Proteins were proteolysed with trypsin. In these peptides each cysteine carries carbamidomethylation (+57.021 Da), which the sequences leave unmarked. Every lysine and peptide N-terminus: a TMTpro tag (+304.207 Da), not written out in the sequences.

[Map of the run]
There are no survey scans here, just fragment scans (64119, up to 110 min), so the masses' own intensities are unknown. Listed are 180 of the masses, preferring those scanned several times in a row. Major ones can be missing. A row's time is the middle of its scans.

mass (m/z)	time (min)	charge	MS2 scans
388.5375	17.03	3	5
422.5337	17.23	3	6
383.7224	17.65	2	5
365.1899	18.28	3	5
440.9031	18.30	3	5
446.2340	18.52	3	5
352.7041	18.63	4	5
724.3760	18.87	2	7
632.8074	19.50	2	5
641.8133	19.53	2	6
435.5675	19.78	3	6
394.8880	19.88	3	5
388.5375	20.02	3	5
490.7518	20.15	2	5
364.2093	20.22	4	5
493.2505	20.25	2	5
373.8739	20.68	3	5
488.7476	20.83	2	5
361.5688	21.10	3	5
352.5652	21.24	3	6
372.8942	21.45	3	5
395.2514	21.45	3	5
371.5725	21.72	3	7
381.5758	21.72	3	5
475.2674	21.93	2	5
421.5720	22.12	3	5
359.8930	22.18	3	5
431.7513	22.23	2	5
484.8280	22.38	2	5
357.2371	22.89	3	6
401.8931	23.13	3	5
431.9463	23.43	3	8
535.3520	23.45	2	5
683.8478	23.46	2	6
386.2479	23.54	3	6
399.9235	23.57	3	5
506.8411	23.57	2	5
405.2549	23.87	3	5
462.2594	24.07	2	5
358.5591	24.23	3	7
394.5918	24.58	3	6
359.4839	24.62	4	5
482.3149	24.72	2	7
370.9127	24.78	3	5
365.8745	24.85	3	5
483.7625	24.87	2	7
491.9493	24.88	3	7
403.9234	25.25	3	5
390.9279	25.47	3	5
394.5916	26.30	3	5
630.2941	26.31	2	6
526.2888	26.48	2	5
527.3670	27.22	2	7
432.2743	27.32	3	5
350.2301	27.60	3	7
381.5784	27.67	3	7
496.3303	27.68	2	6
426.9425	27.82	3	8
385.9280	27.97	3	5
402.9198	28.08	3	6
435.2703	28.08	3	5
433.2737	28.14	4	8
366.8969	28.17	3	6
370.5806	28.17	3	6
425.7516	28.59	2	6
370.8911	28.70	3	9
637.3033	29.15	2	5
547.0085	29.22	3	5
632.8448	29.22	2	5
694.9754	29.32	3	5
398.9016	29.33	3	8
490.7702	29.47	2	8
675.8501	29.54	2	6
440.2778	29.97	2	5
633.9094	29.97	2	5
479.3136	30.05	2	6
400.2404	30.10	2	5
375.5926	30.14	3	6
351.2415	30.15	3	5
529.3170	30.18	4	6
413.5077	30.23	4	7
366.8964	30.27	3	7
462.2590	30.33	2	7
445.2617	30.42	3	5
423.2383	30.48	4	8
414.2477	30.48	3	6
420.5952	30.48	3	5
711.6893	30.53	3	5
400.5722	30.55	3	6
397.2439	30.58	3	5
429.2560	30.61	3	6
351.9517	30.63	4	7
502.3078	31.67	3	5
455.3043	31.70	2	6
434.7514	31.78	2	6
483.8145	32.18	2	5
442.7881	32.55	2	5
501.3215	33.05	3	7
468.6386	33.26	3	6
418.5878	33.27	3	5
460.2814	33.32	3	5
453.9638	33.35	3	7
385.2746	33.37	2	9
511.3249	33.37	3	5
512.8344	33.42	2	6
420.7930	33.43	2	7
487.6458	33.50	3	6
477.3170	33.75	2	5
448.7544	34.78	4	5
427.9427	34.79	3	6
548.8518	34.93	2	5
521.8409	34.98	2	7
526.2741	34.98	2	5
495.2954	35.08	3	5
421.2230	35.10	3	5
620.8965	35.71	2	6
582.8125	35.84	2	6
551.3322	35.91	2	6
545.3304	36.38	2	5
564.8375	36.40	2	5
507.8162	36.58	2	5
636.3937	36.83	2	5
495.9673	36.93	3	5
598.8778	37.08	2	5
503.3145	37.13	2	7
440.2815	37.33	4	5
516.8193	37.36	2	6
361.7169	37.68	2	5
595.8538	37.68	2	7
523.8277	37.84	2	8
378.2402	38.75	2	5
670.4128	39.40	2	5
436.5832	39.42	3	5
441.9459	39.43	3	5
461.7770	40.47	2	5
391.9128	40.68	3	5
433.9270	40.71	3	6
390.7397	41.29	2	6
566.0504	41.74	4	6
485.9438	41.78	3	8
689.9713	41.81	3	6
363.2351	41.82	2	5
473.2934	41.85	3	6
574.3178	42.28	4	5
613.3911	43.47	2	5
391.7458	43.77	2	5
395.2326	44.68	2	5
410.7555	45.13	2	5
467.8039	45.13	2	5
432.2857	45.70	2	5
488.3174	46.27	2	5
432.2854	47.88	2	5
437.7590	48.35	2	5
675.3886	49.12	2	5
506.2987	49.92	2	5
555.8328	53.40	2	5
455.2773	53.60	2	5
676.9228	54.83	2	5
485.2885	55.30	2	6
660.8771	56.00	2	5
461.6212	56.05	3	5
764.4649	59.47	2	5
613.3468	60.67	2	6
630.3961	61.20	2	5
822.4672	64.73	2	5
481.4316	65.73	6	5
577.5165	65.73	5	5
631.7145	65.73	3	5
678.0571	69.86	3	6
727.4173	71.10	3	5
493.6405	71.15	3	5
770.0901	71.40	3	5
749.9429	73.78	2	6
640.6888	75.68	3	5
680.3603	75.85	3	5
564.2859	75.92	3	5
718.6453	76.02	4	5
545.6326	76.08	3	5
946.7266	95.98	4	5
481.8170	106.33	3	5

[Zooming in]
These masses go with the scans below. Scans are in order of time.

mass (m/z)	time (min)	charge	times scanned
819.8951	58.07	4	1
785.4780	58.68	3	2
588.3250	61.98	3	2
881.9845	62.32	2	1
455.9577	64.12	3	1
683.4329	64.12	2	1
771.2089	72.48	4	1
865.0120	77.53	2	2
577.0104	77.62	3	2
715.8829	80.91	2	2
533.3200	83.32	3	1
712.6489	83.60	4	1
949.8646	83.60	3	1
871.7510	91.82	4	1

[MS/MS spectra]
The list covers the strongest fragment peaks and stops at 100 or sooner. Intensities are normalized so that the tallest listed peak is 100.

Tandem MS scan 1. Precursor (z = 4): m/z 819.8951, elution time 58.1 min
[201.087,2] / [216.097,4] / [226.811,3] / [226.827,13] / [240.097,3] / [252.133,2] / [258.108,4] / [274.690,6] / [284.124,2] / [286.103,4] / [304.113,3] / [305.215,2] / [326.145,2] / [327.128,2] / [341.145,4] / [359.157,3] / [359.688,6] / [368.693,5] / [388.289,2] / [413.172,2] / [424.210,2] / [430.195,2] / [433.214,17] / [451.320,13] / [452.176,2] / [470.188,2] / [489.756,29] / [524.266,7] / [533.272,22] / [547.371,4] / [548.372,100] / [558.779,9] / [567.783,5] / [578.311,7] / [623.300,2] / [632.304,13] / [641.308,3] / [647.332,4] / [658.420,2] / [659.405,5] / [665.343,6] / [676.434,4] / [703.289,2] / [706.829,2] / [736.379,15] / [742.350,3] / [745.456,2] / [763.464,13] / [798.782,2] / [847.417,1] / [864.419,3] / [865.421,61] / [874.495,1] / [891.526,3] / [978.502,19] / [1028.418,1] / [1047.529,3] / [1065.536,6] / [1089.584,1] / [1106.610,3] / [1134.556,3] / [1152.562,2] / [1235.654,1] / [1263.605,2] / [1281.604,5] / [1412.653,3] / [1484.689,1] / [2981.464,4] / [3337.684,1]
Peptide call: SADSAEISSEMAAEGEATEQSQSQPK
Confidence in the match: 99%
Assigned peaks: y_1 +K = 451.32; y_2 +P = 548.37; y_2²⁺ = 274.69; y_3 +Q = 676.43; y_4 +S = 763.46; y_5 +Q = 891.53; y_7 +QS = 1106.61; y_8 +E = 1235.65; b_3 +SAD = 578.31; b_4 +S = 665.34; b_5 +A = 736.38; b_6 +E = 865.42; b_7 +I = 978.50; b_8 +S = 1065.54; b_9 +S = 1152.56; b_10 +E = 1281.60; b_11 +M = 1412.65; y_3-H2O = 658.42; y_3-NH3 = 659.41; y_4-H2O = 745.46; y_5-NH3 = 874.50; y_7-NH3 = 1089.58; b_4-H2O = 647.33; b_6-H2O = 847.42; b_8-H2O = 1047.53; b_9-H2O = 1134.56; b_10-H2O = 1263.61; internal AE = 201.09; internal QS = 216.10; internal EQ-H2O = 240.10; internal EQ = 258.11; internal SSE-H2O = 286.10; internal SSE = 304.11; internal TEQ-H2O = 341.15; internal TEQ = 359.16; internal ATEQ = 430.20; cleaved tag = 305.22

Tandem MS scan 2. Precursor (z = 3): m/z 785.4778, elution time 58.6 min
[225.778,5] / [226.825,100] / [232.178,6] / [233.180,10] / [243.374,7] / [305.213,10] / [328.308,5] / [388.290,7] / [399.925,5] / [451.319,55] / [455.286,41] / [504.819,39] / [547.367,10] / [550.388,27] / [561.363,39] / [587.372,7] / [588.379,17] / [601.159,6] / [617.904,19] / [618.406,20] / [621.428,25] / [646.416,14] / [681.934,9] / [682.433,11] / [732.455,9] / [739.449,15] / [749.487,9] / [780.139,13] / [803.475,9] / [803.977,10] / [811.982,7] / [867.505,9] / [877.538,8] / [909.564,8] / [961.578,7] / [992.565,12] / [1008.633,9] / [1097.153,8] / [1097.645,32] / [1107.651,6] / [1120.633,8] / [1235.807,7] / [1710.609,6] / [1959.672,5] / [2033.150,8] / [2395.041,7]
Peptide call: KGDVIIGAN(+0.98)QQAVK
Confidence in the match: 99%
Assigned peaks: y_1 +K = 451.32; y_2 +V = 550.39; y_3 +A = 621.43; y_4 +Q = 749.49; y_5 +Q = 877.54; y_6 +N(+0.98) = 992.57; y_8 +GA = 1120.63; b_3 +KGD = 909.56; b_3²⁺ = 455.29; b_4 +V = 1008.63; b_4²⁺ = 504.82; b_5²⁺ +I = 561.36; b_6²⁺ +I = 617.90; b_7²⁺ +G = 646.42; b_8²⁺ +A = 681.93; b_9²⁺ +N(+0.98) = 739.45; b_10²⁺ +Q = 803.48; b_11²⁺ +Q = 867.51; y_4-NH3 = 732.46; cleaved tag = 305.21; b_6²⁺ M+1 = 618.41; b_8²⁺ M+1 = 682.43; b_10²⁺ M+1 = 803.98

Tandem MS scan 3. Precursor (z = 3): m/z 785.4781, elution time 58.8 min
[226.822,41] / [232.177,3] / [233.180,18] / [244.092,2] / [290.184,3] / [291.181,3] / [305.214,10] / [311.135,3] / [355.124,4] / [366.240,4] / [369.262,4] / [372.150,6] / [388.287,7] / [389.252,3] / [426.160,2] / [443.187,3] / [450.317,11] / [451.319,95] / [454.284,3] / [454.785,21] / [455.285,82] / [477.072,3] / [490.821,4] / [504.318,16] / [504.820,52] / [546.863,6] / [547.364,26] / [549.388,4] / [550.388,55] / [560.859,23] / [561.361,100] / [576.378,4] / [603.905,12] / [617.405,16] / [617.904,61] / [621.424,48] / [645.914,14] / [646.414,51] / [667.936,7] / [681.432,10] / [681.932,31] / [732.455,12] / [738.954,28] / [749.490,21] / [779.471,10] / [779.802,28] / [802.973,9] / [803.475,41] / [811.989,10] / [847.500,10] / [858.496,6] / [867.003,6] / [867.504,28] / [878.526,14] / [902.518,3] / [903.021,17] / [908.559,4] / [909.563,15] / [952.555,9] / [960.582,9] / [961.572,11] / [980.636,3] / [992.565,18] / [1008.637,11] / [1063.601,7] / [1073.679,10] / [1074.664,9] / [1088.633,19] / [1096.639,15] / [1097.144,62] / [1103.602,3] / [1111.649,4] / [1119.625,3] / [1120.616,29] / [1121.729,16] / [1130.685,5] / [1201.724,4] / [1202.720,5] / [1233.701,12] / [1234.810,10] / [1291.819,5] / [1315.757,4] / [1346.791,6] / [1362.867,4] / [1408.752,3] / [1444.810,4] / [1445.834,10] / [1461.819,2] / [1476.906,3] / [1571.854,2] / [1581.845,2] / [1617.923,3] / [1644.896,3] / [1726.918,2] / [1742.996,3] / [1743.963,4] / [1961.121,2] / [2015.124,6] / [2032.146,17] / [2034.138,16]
The same precursor as scan 2 and at about the same time. A modification may sit on another residue here, which would move the fragments between the two sites. Shared peaks include scan 2's b_10²⁺, b_11²⁺, y_1, y_2, y_3, y_4, y_6 and y_8.
Peptide call: KGDVIIGANQ(+0.98)QAVK
Confidence in the match: 99%
Assigned peaks: y_1 +K = 451.32; y_2 +V = 550.39; y_3 +A = 621.42; y_4 +Q = 749.49; y_5 +Q(+0.98) = 878.53; y_6 +N = 992.57; y_7 +A = 1063.60; y_8 +G = 1120.62; y_9 +I = 1233.70; y_10 +I = 1346.79; y_13 +GDV = 1617.92; b_1²⁺ +K = 369.26; b_3 +GD = 909.56; b_3²⁺ = 455.29; b_4 +V = 1008.64; b_4²⁺ = 504.82; b_5²⁺ +I = 561.36; b_6 +I = 1234.81; b_6²⁺ = 617.90; b_7 +G = 1291.82; b_7²⁺ = 646.41; b_8 +A = 1362.87; b_8²⁺ = 681.93; b_9 +N = 1476.91; b_9²⁺ = 738.95; b_10²⁺ +Q(+0.98) = 803.48; b_11²⁺ +Q = 867.50; b_12²⁺ +A = 903.02; b_13²⁺ +V = 952.56; y_4-NH3 = 732.46; y_8-NH3 = 1103.60; b_11-H2O²⁺ = 858.50; a_4 = 980.64; p-H2O³⁺ = 779.47; p-NH3³⁺ = 779.80; internal NQ(+0.98) = 244.09; internal NQ(+0.98)Q = 372.15; internal ANQ(+0.98)Q = 443.19; cleaved tag = 305.21

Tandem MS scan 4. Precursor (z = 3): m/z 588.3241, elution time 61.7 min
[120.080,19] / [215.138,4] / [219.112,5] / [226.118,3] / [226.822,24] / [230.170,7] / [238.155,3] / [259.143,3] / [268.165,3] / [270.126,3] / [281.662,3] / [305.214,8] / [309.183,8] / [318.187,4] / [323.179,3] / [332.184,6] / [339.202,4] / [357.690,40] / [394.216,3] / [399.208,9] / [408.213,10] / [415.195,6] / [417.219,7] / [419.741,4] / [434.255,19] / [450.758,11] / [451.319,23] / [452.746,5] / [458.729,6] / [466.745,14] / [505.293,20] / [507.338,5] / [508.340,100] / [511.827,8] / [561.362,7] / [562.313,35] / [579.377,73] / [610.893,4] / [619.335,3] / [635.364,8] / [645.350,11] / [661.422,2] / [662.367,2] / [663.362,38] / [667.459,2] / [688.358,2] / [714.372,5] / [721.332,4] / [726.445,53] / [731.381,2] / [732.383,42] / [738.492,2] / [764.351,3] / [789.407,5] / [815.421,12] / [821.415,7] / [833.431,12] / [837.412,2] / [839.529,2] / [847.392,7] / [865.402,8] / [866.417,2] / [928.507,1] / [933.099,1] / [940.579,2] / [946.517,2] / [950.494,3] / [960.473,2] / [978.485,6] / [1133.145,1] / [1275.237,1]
Peptide call: EAGTCTIFAGK
Confidence in the match: 99%
Assigned peaks: y_1 +K = 451.32; y_2 +G = 508.34; y_3 +A = 579.38; y_4 +F = 726.45; y_5 +I = 839.53; y_6 +T = 940.58; b_1 +E = 434.26; b_2 +A = 505.29; b_3 +G = 562.31; b_4 +T = 663.36; b_4-H2O = 645.35; a_4 = 635.36; internal TI = 215.14; internal FA = 219.11; imm F = 120.08; cleaved tag = 305.21

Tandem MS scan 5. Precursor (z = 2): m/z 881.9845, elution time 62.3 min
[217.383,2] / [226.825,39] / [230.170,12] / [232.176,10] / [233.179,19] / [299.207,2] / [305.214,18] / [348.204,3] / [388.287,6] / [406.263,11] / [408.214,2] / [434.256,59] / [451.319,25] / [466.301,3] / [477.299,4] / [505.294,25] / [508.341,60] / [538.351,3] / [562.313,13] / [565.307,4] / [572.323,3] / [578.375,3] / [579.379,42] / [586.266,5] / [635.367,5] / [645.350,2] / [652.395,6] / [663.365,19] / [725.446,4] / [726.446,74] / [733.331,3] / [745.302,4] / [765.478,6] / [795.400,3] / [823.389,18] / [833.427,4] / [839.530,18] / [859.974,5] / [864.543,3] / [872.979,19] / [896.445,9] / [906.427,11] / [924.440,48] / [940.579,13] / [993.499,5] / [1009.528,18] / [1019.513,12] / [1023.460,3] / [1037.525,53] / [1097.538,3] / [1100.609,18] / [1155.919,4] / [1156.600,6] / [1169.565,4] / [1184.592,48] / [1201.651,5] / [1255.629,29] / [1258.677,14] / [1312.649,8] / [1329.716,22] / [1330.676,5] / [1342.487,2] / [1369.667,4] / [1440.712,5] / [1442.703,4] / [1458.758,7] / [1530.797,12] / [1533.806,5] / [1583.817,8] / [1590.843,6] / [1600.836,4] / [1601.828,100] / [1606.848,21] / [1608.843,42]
Same neutral mass as scan 4, at another charge. Shared peaks include that scan's b_3, b_4, y_1, y_2, y_3, y_4, y_5 and y_6.
Peptide call: EAGTCTIFAGK
Confidence in the match: 99%
Assigned peaks: y_1 +K = 451.32; y_2 +G = 508.34; y_3 +A = 579.38; y_4 +F = 726.45; y_5 +I = 839.53; y_6 +T = 940.58; y_7 +C = 1100.61; y_8 +T = 1201.65; y_9 +G = 1258.68; y_10 +A = 1329.72; b_1 +E = 434.26; b_2 +A = 505.29; b_3 +G = 562.31; b_4 +T = 663.37; b_5 +C = 823.39; b_6 +T = 924.44; b_7 +I = 1037.53; b_8 +F = 1184.59; b_9 +A = 1255.63; b_10 +G = 1312.65; b_4-H2O = 645.35; b_6-H2O = 906.43; b_7-H2O = 1019.51; a_1 = 406.26; a_2 = 477.30; a_4 = 635.37; a_5 = 795.40; a_6 = 896.45; a_7 = 1009.53; a_8 = 1156.60; p-H2O²⁺ = 872.98; cleaved tag = 305.21

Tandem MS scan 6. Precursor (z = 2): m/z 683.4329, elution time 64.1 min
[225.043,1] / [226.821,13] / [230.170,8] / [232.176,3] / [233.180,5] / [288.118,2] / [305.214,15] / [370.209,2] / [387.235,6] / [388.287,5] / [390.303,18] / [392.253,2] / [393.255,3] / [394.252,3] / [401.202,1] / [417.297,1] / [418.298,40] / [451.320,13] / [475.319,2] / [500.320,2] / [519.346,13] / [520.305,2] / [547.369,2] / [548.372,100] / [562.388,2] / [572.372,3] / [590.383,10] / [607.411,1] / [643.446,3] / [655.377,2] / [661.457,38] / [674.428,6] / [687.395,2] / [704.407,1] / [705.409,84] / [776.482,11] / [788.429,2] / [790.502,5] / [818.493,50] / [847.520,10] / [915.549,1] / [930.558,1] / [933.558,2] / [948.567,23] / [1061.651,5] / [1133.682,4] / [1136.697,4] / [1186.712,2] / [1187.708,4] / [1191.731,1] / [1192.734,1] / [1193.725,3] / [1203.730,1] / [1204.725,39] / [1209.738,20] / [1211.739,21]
Peptide call: ITADLPK
Confidence in the match: 99%
Assigned peaks: y_1 +K = 451.32; y_2 +P = 548.37; y_3 +L = 661.46; y_4 +D = 776.48; y_5 +A = 847.52; y_6 +T = 948.57; b_1 +I = 418.30; b_2 +T = 519.35; b_3 +A = 590.38; b_4 +D = 705.41; b_5 +L = 818.49; b_6 +P = 915.55; y_3-H2O = 643.45; y_6-H2O = 930.56; b_3-H2O = 572.37; b_4-H2O = 687.40; a_1 = 390.30; a_3 = 562.39; a_5 = 790.50; p-H2O²⁺ = 674.43; internal TAD = 288.12; internal TADL = 401.20; cleaved tag = 305.21

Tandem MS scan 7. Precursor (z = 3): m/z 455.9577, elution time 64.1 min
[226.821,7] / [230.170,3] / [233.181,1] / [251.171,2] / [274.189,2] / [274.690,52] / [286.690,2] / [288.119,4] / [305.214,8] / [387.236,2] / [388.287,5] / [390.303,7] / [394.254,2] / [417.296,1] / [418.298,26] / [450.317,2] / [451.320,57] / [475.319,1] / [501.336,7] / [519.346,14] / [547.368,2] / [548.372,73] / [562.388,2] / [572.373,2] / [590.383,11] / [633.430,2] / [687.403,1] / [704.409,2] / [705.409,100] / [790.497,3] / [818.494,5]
Same neutral mass as scan 6, in a different charge state and at about the same time. The peaks in common include that scan's b_1, b_2, b_3, b_4, b_5, y_1 and y_2.
Peptide call: ITADLPK
Confidence in the match: 99%
Assigned peaks: y_1 +K = 451.32; y_2 +P = 548.37; y_2²⁺ = 274.69; b_1 +I = 418.30; b_2 +T = 519.35; b_3 +A = 590.38; b_4 +D = 705.41; b_5 +L = 818.49; b_2-H2O = 501.34; b_3-H2O = 572.37; b_4-H2O = 687.40; a_1 = 390.30; a_3 = 562.39; a_5 = 790.50; internal TAD = 288.12; cleaved tag = 305.21

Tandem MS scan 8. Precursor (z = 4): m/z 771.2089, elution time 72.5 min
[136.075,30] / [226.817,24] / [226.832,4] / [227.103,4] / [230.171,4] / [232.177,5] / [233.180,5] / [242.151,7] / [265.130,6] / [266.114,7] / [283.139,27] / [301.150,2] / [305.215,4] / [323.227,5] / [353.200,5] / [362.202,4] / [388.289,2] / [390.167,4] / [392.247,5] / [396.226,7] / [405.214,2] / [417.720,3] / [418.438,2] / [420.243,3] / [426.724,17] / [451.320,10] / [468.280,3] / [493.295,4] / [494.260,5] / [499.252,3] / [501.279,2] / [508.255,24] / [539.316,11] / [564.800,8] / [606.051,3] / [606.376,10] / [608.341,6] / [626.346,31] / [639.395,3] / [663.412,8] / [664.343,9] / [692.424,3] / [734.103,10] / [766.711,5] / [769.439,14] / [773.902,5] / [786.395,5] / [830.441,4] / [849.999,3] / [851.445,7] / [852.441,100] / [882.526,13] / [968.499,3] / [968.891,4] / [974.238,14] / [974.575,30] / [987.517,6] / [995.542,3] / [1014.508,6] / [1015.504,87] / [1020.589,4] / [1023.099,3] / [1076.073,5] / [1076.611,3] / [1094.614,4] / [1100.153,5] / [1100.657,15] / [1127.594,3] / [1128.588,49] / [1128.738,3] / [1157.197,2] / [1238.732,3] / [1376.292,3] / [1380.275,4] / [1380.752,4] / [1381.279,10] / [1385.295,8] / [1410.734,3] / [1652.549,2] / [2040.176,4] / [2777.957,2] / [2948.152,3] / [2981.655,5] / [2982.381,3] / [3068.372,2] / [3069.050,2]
Peptide call: STLYLPDTAKEELEKK
Confidence in the match: 99%
Assigned peaks: y_1 +K = 451.32; y_6²⁺ = 692.42; y_7³⁺ +K = 606.05; y_9³⁺ +TA = 663.41; y_11²⁺ +PD = 1100.66; y_11³⁺ = 734.10; y_12²⁺ +L = 1157.20; y_13²⁺ +Y = 1238.73; b_1 +S = 392.25; b_2 +T = 493.30; b_3 +L = 606.38; b_4 +Y = 769.44; b_5 +L = 882.53; b_7 +PD = 1094.61; b_10²⁺ +TAK = 850.00; p-H2O⁴⁺ = 766.71; imm Y = 136.08; cleaved tag = 305.22

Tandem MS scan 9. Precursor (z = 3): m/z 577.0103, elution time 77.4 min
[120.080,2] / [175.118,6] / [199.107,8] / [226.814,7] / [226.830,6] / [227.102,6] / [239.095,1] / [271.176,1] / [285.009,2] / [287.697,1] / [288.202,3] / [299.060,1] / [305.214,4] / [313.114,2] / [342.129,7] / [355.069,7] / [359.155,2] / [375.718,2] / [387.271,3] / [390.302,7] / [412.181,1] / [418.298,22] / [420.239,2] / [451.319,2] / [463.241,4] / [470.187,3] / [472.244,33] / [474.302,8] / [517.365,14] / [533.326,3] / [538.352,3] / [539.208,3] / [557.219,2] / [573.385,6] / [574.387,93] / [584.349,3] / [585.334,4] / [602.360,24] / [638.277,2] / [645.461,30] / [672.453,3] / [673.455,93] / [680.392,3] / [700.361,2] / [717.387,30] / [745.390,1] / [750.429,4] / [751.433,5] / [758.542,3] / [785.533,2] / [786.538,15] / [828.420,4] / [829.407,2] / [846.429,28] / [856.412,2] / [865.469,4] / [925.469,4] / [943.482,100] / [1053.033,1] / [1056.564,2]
Peptide call: LVGVIPEDQSVLR
Confidence in the match: 99%
Assigned peaks: y_1 +R = 175.12; y_2 +L = 288.20; y_3 +V = 387.27; y_4 +S = 474.30; y_5 +Q = 602.36; y_6 +D = 717.39; y_7 +E = 846.43; y_8 +P = 943.48; y_8²⁺ = 472.24; y_9 +I = 1056.56; b_1 +L = 418.30; b_2 +V = 517.37; b_3 +G = 574.39; b_4 +V = 673.46; b_5 +I = 786.54; y_2-NH3 = 271.18; y_5-H2O = 584.35; y_5-NH3 = 585.33; y_6-NH3 = 700.36; y_7-H2O = 828.42; y_7-NH3 = 829.41; y_8-H2O = 925.47; y_8-H2O²⁺ = 463.24; a_1 = 390.30; a_4 = 645.46; a_5 = 758.54; internal PE-CO = 199.11; internal PE = 227.10; internal PED = 342.13; internal PEDQ = 470.19; internal PEDQS = 557.22; cleaved tag = 305.21

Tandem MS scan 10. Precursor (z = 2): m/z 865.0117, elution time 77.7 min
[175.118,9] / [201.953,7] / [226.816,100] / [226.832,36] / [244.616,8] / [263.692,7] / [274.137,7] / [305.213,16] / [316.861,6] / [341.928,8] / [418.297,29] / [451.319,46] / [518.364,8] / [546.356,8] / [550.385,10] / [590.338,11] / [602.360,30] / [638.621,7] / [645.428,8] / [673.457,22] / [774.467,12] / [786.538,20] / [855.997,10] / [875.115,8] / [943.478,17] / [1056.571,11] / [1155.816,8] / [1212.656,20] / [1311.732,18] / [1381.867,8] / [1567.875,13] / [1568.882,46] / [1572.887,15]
The same neutral mass as scan 9, at another charge and at about the same time. Shared peaks include that scan's b_1, b_4, b_5, y_1, y_5, y_8 and y_9.
Peptide call: LVGVIPEDQSVLR
Confidence in the match: 99%
Assigned peaks: y_1 +R = 175.12; y_5 = 602.36; y_8 +PED = 943.48; y_9 +I = 1056.57; y_11 +GV = 1212.66; y_12 +V = 1311.73; b_1 +L = 418.30; b_4 +VGV = 673.46; b_5 +I = 786.54; p-H2O²⁺ = 856.00; cleaved tag = 305.21

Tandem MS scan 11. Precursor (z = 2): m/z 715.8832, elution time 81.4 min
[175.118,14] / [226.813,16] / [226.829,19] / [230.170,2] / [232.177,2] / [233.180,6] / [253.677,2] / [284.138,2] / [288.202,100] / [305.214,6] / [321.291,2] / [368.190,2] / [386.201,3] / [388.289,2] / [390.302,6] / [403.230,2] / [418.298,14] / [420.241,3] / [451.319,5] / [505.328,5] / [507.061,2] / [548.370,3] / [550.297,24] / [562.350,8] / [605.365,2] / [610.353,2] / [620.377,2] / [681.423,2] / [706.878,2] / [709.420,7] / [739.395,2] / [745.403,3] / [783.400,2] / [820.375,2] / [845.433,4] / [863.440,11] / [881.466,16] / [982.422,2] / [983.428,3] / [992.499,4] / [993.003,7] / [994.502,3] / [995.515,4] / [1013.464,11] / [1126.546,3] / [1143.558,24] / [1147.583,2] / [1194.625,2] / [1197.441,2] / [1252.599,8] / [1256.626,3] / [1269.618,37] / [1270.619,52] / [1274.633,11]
Peptide call: LSGFGN(+0.98)FDLR
Confidence in the match: 99%
Assigned peaks: y_1 +R = 175.12; y_2 +L = 288.20; y_3 +D = 403.23; y_4 +F = 550.30; y_9 = 1013.46; b_1 +L = 418.30; b_2 +S = 505.33; b_3 +G = 562.35; b_4 +F = 709.42; b_6 +GN(+0.98) = 881.47; b_8 +FD = 1143.56; y_3-NH3 = 386.20; a_1 = 390.30; a_4 = 681.42; p-H2O²⁺ = 706.88; cleaved tag = 305.21

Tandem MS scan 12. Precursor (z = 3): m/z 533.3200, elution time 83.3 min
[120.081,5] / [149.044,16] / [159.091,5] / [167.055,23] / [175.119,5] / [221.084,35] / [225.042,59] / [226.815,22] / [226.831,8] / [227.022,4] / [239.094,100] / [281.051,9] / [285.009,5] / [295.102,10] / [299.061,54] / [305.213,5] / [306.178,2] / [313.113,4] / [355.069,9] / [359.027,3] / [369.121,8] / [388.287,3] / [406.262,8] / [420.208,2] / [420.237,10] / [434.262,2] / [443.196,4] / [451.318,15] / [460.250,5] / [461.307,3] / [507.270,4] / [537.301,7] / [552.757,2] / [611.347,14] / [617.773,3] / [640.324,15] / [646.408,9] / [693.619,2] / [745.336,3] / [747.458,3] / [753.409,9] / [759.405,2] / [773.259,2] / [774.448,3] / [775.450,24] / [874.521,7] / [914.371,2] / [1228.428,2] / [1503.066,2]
Peptide call: DILEVICK
Confidence in the match: 90%
Assigned peaks: y_1 +K = 451.32; y_2 +C = 611.35; y_2²⁺ = 306.18; b_1 +D = 420.24; b_3 +IL = 646.41; b_4 +E = 775.45; b_5 +V = 874.52; a_4 = 747.46; cleaved tag = 305.21

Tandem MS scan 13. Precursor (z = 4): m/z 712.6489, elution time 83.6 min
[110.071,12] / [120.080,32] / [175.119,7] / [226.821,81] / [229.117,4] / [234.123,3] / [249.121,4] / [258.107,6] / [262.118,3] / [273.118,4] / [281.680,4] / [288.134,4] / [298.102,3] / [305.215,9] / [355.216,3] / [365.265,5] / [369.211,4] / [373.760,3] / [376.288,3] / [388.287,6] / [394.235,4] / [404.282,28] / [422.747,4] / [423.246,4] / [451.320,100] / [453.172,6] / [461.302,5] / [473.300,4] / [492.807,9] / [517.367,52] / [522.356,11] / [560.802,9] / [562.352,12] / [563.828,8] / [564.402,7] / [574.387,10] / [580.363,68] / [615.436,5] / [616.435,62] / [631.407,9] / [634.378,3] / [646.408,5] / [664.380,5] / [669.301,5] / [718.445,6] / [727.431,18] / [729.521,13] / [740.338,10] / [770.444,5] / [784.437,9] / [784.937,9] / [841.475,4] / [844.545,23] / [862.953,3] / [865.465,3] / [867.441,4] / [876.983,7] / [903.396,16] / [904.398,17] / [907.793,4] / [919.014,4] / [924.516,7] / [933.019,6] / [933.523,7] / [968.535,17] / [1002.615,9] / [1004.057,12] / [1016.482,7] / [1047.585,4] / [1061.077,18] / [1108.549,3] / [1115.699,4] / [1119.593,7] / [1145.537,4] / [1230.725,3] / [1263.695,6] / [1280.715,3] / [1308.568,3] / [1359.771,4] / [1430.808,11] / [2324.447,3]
Peptide call: VLVLDTGIDEAHPSLAANFEK
Confidence in the match: 99%
Assigned peaks: y_1 +K = 451.32; y_2 +E = 580.36; y_3 +F = 727.43; y_4 +N = 841.48; y_9 = 1280.72; b_1 +V = 404.28; b_2 +L = 517.37; b_3 +V = 616.44; b_4 +L = 729.52; b_5 +D = 844.55; b_7 +TG = 1002.62; b_8 +I = 1115.70; b_9 +D = 1230.73; b_10 +E = 1359.77; b_11 +A = 1430.81; b_12²⁺ +H = 784.44; b_15²⁺ +PSL = 933.02; b_16²⁺ +A = 968.54; b_17²⁺ +A = 1004.06; b_18²⁺ +N = 1061.08; y_2-H2O = 562.35; y_2-H2O²⁺ = 281.68; y_3-H2O²⁺ = 355.22; y_9-NH3 = 1263.70; a_1 = 376.29; internal LD = 229.12; internal NF-CO = 234.12; internal NF = 262.12; internal PSLA = 369.21; internal DEAH = 453.17; imm H = 110.07; imm F = 120.08; cleaved tag = 305.22; b_12²⁺ M+1 = 784.94; b_15²⁺ M+1 = 933.52

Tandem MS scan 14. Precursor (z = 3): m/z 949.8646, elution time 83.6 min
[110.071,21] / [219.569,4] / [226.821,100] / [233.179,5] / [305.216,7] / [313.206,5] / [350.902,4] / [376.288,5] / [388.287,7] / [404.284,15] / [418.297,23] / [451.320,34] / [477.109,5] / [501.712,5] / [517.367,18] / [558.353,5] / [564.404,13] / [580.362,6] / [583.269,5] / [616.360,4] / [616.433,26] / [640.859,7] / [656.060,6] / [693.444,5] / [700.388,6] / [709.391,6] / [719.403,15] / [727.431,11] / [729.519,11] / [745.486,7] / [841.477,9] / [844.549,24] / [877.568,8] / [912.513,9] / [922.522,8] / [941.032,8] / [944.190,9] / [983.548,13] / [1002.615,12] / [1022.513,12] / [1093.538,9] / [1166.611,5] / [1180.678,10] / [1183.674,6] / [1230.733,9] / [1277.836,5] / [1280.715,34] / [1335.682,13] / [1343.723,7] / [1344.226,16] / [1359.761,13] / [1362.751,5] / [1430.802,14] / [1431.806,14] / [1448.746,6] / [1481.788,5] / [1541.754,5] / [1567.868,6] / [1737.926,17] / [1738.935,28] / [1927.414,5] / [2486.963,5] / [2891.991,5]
Same neutral mass as scan 13, in a different charge state and at about the same time. The peaks in common include that scan's b_9, b_10, b_11, y_1, y_2, y_3, y_4 and y_9.
Peptide call: VLVLDTGIDEAHPSLAANFEK
Confidence in the match: 99%
Assigned peaks: y_1 +K = 451.32; y_2 +E = 580.36; y_3 +F = 727.43; y_4 +N = 841.48; y_5 +A = 912.51; y_6 +A = 983.55; y_8 +SL = 1183.67; y_9 +P = 1280.72; y_9²⁺ = 640.86; y_10²⁺ +H = 709.39; b_1 +V = 404.28; b_2 +L = 517.37; b_3 +V = 616.43; b_4 +L = 729.52; b_5 +D = 844.55; b_7 +TG = 1002.62; b_9 +ID = 1230.73; b_10 +E = 1359.76; b_11 +A = 1430.80; b_12 +H = 1567.87; y_10-H2O²⁺ = 700.39; a_1 = 376.29; p-NH3³⁺ = 944.19; imm H = 110.07; cleaved tag = 305.22; b_11 M+1 = 1431.81

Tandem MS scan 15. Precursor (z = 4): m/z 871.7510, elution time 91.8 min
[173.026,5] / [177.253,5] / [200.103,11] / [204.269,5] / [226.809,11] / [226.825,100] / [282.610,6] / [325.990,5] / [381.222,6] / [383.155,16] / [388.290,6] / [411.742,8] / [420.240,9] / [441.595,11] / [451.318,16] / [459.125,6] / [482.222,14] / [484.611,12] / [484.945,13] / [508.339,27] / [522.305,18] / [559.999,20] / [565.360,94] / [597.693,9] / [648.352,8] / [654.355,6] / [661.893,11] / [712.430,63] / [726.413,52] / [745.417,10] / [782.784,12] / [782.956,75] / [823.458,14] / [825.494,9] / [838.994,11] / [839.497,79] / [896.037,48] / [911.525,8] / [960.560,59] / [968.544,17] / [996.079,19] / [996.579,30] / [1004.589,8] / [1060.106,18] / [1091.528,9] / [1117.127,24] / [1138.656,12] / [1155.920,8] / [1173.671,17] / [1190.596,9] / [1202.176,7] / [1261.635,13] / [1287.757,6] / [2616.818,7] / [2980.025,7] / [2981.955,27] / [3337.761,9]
Peptide call: DVELEKELLIEAQNLGLGAQFGGK
Confidence in the match: 99%
Assigned peaks: y_1 +K = 451.32; y_2 +G = 508.34; y_3 +G = 565.36; y_4 +F = 712.43; y_6 +AQ = 911.53; y_7 +G = 968.54; y_9 +GL = 1138.66; b_1 +D = 420.24; b_3 +VE = 648.35; b_6²⁺ +LEK = 661.89; b_7²⁺ +E = 726.41; b_8²⁺ +L = 782.96; b_9²⁺ +L = 839.50; b_10²⁺ +I = 896.04; b_11²⁺ +E = 960.56; b_12²⁺ +A = 996.08; b_13²⁺ +Q = 1060.11; b_14²⁺ +N = 1117.13; b_15²⁺ +L = 1173.67; b_16²⁺ +G = 1202.18; y_5-NH3 = 823.46; internal AQ = 200.10; b_12²⁺ M+1 = 996.58

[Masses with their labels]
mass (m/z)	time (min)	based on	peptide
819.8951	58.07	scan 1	SADSAEISSEMAAEGEATEQSQSQPK
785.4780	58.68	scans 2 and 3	KGDVIIGAN(+0.98)QQAVK
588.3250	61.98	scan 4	EAGTCTIFAGK
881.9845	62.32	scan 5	EAGTCTIFAGK
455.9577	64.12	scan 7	ITADLPK
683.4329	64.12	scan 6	ITADLPK
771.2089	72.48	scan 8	STLYLPDTAKEELEKK
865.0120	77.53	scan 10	LVGVIPEDQSVLR
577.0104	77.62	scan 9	LVGVIPEDQSVLR
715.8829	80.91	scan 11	LSGFGN(+0.98)FDLR
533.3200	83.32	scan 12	DILEVICK
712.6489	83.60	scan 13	VLVLDTGIDEAHPSLAANFEK
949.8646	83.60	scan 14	VLVLDTGIDEAHPSLAANFEK
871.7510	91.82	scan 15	DVELEKELLIEAQNLGLGAQFGGK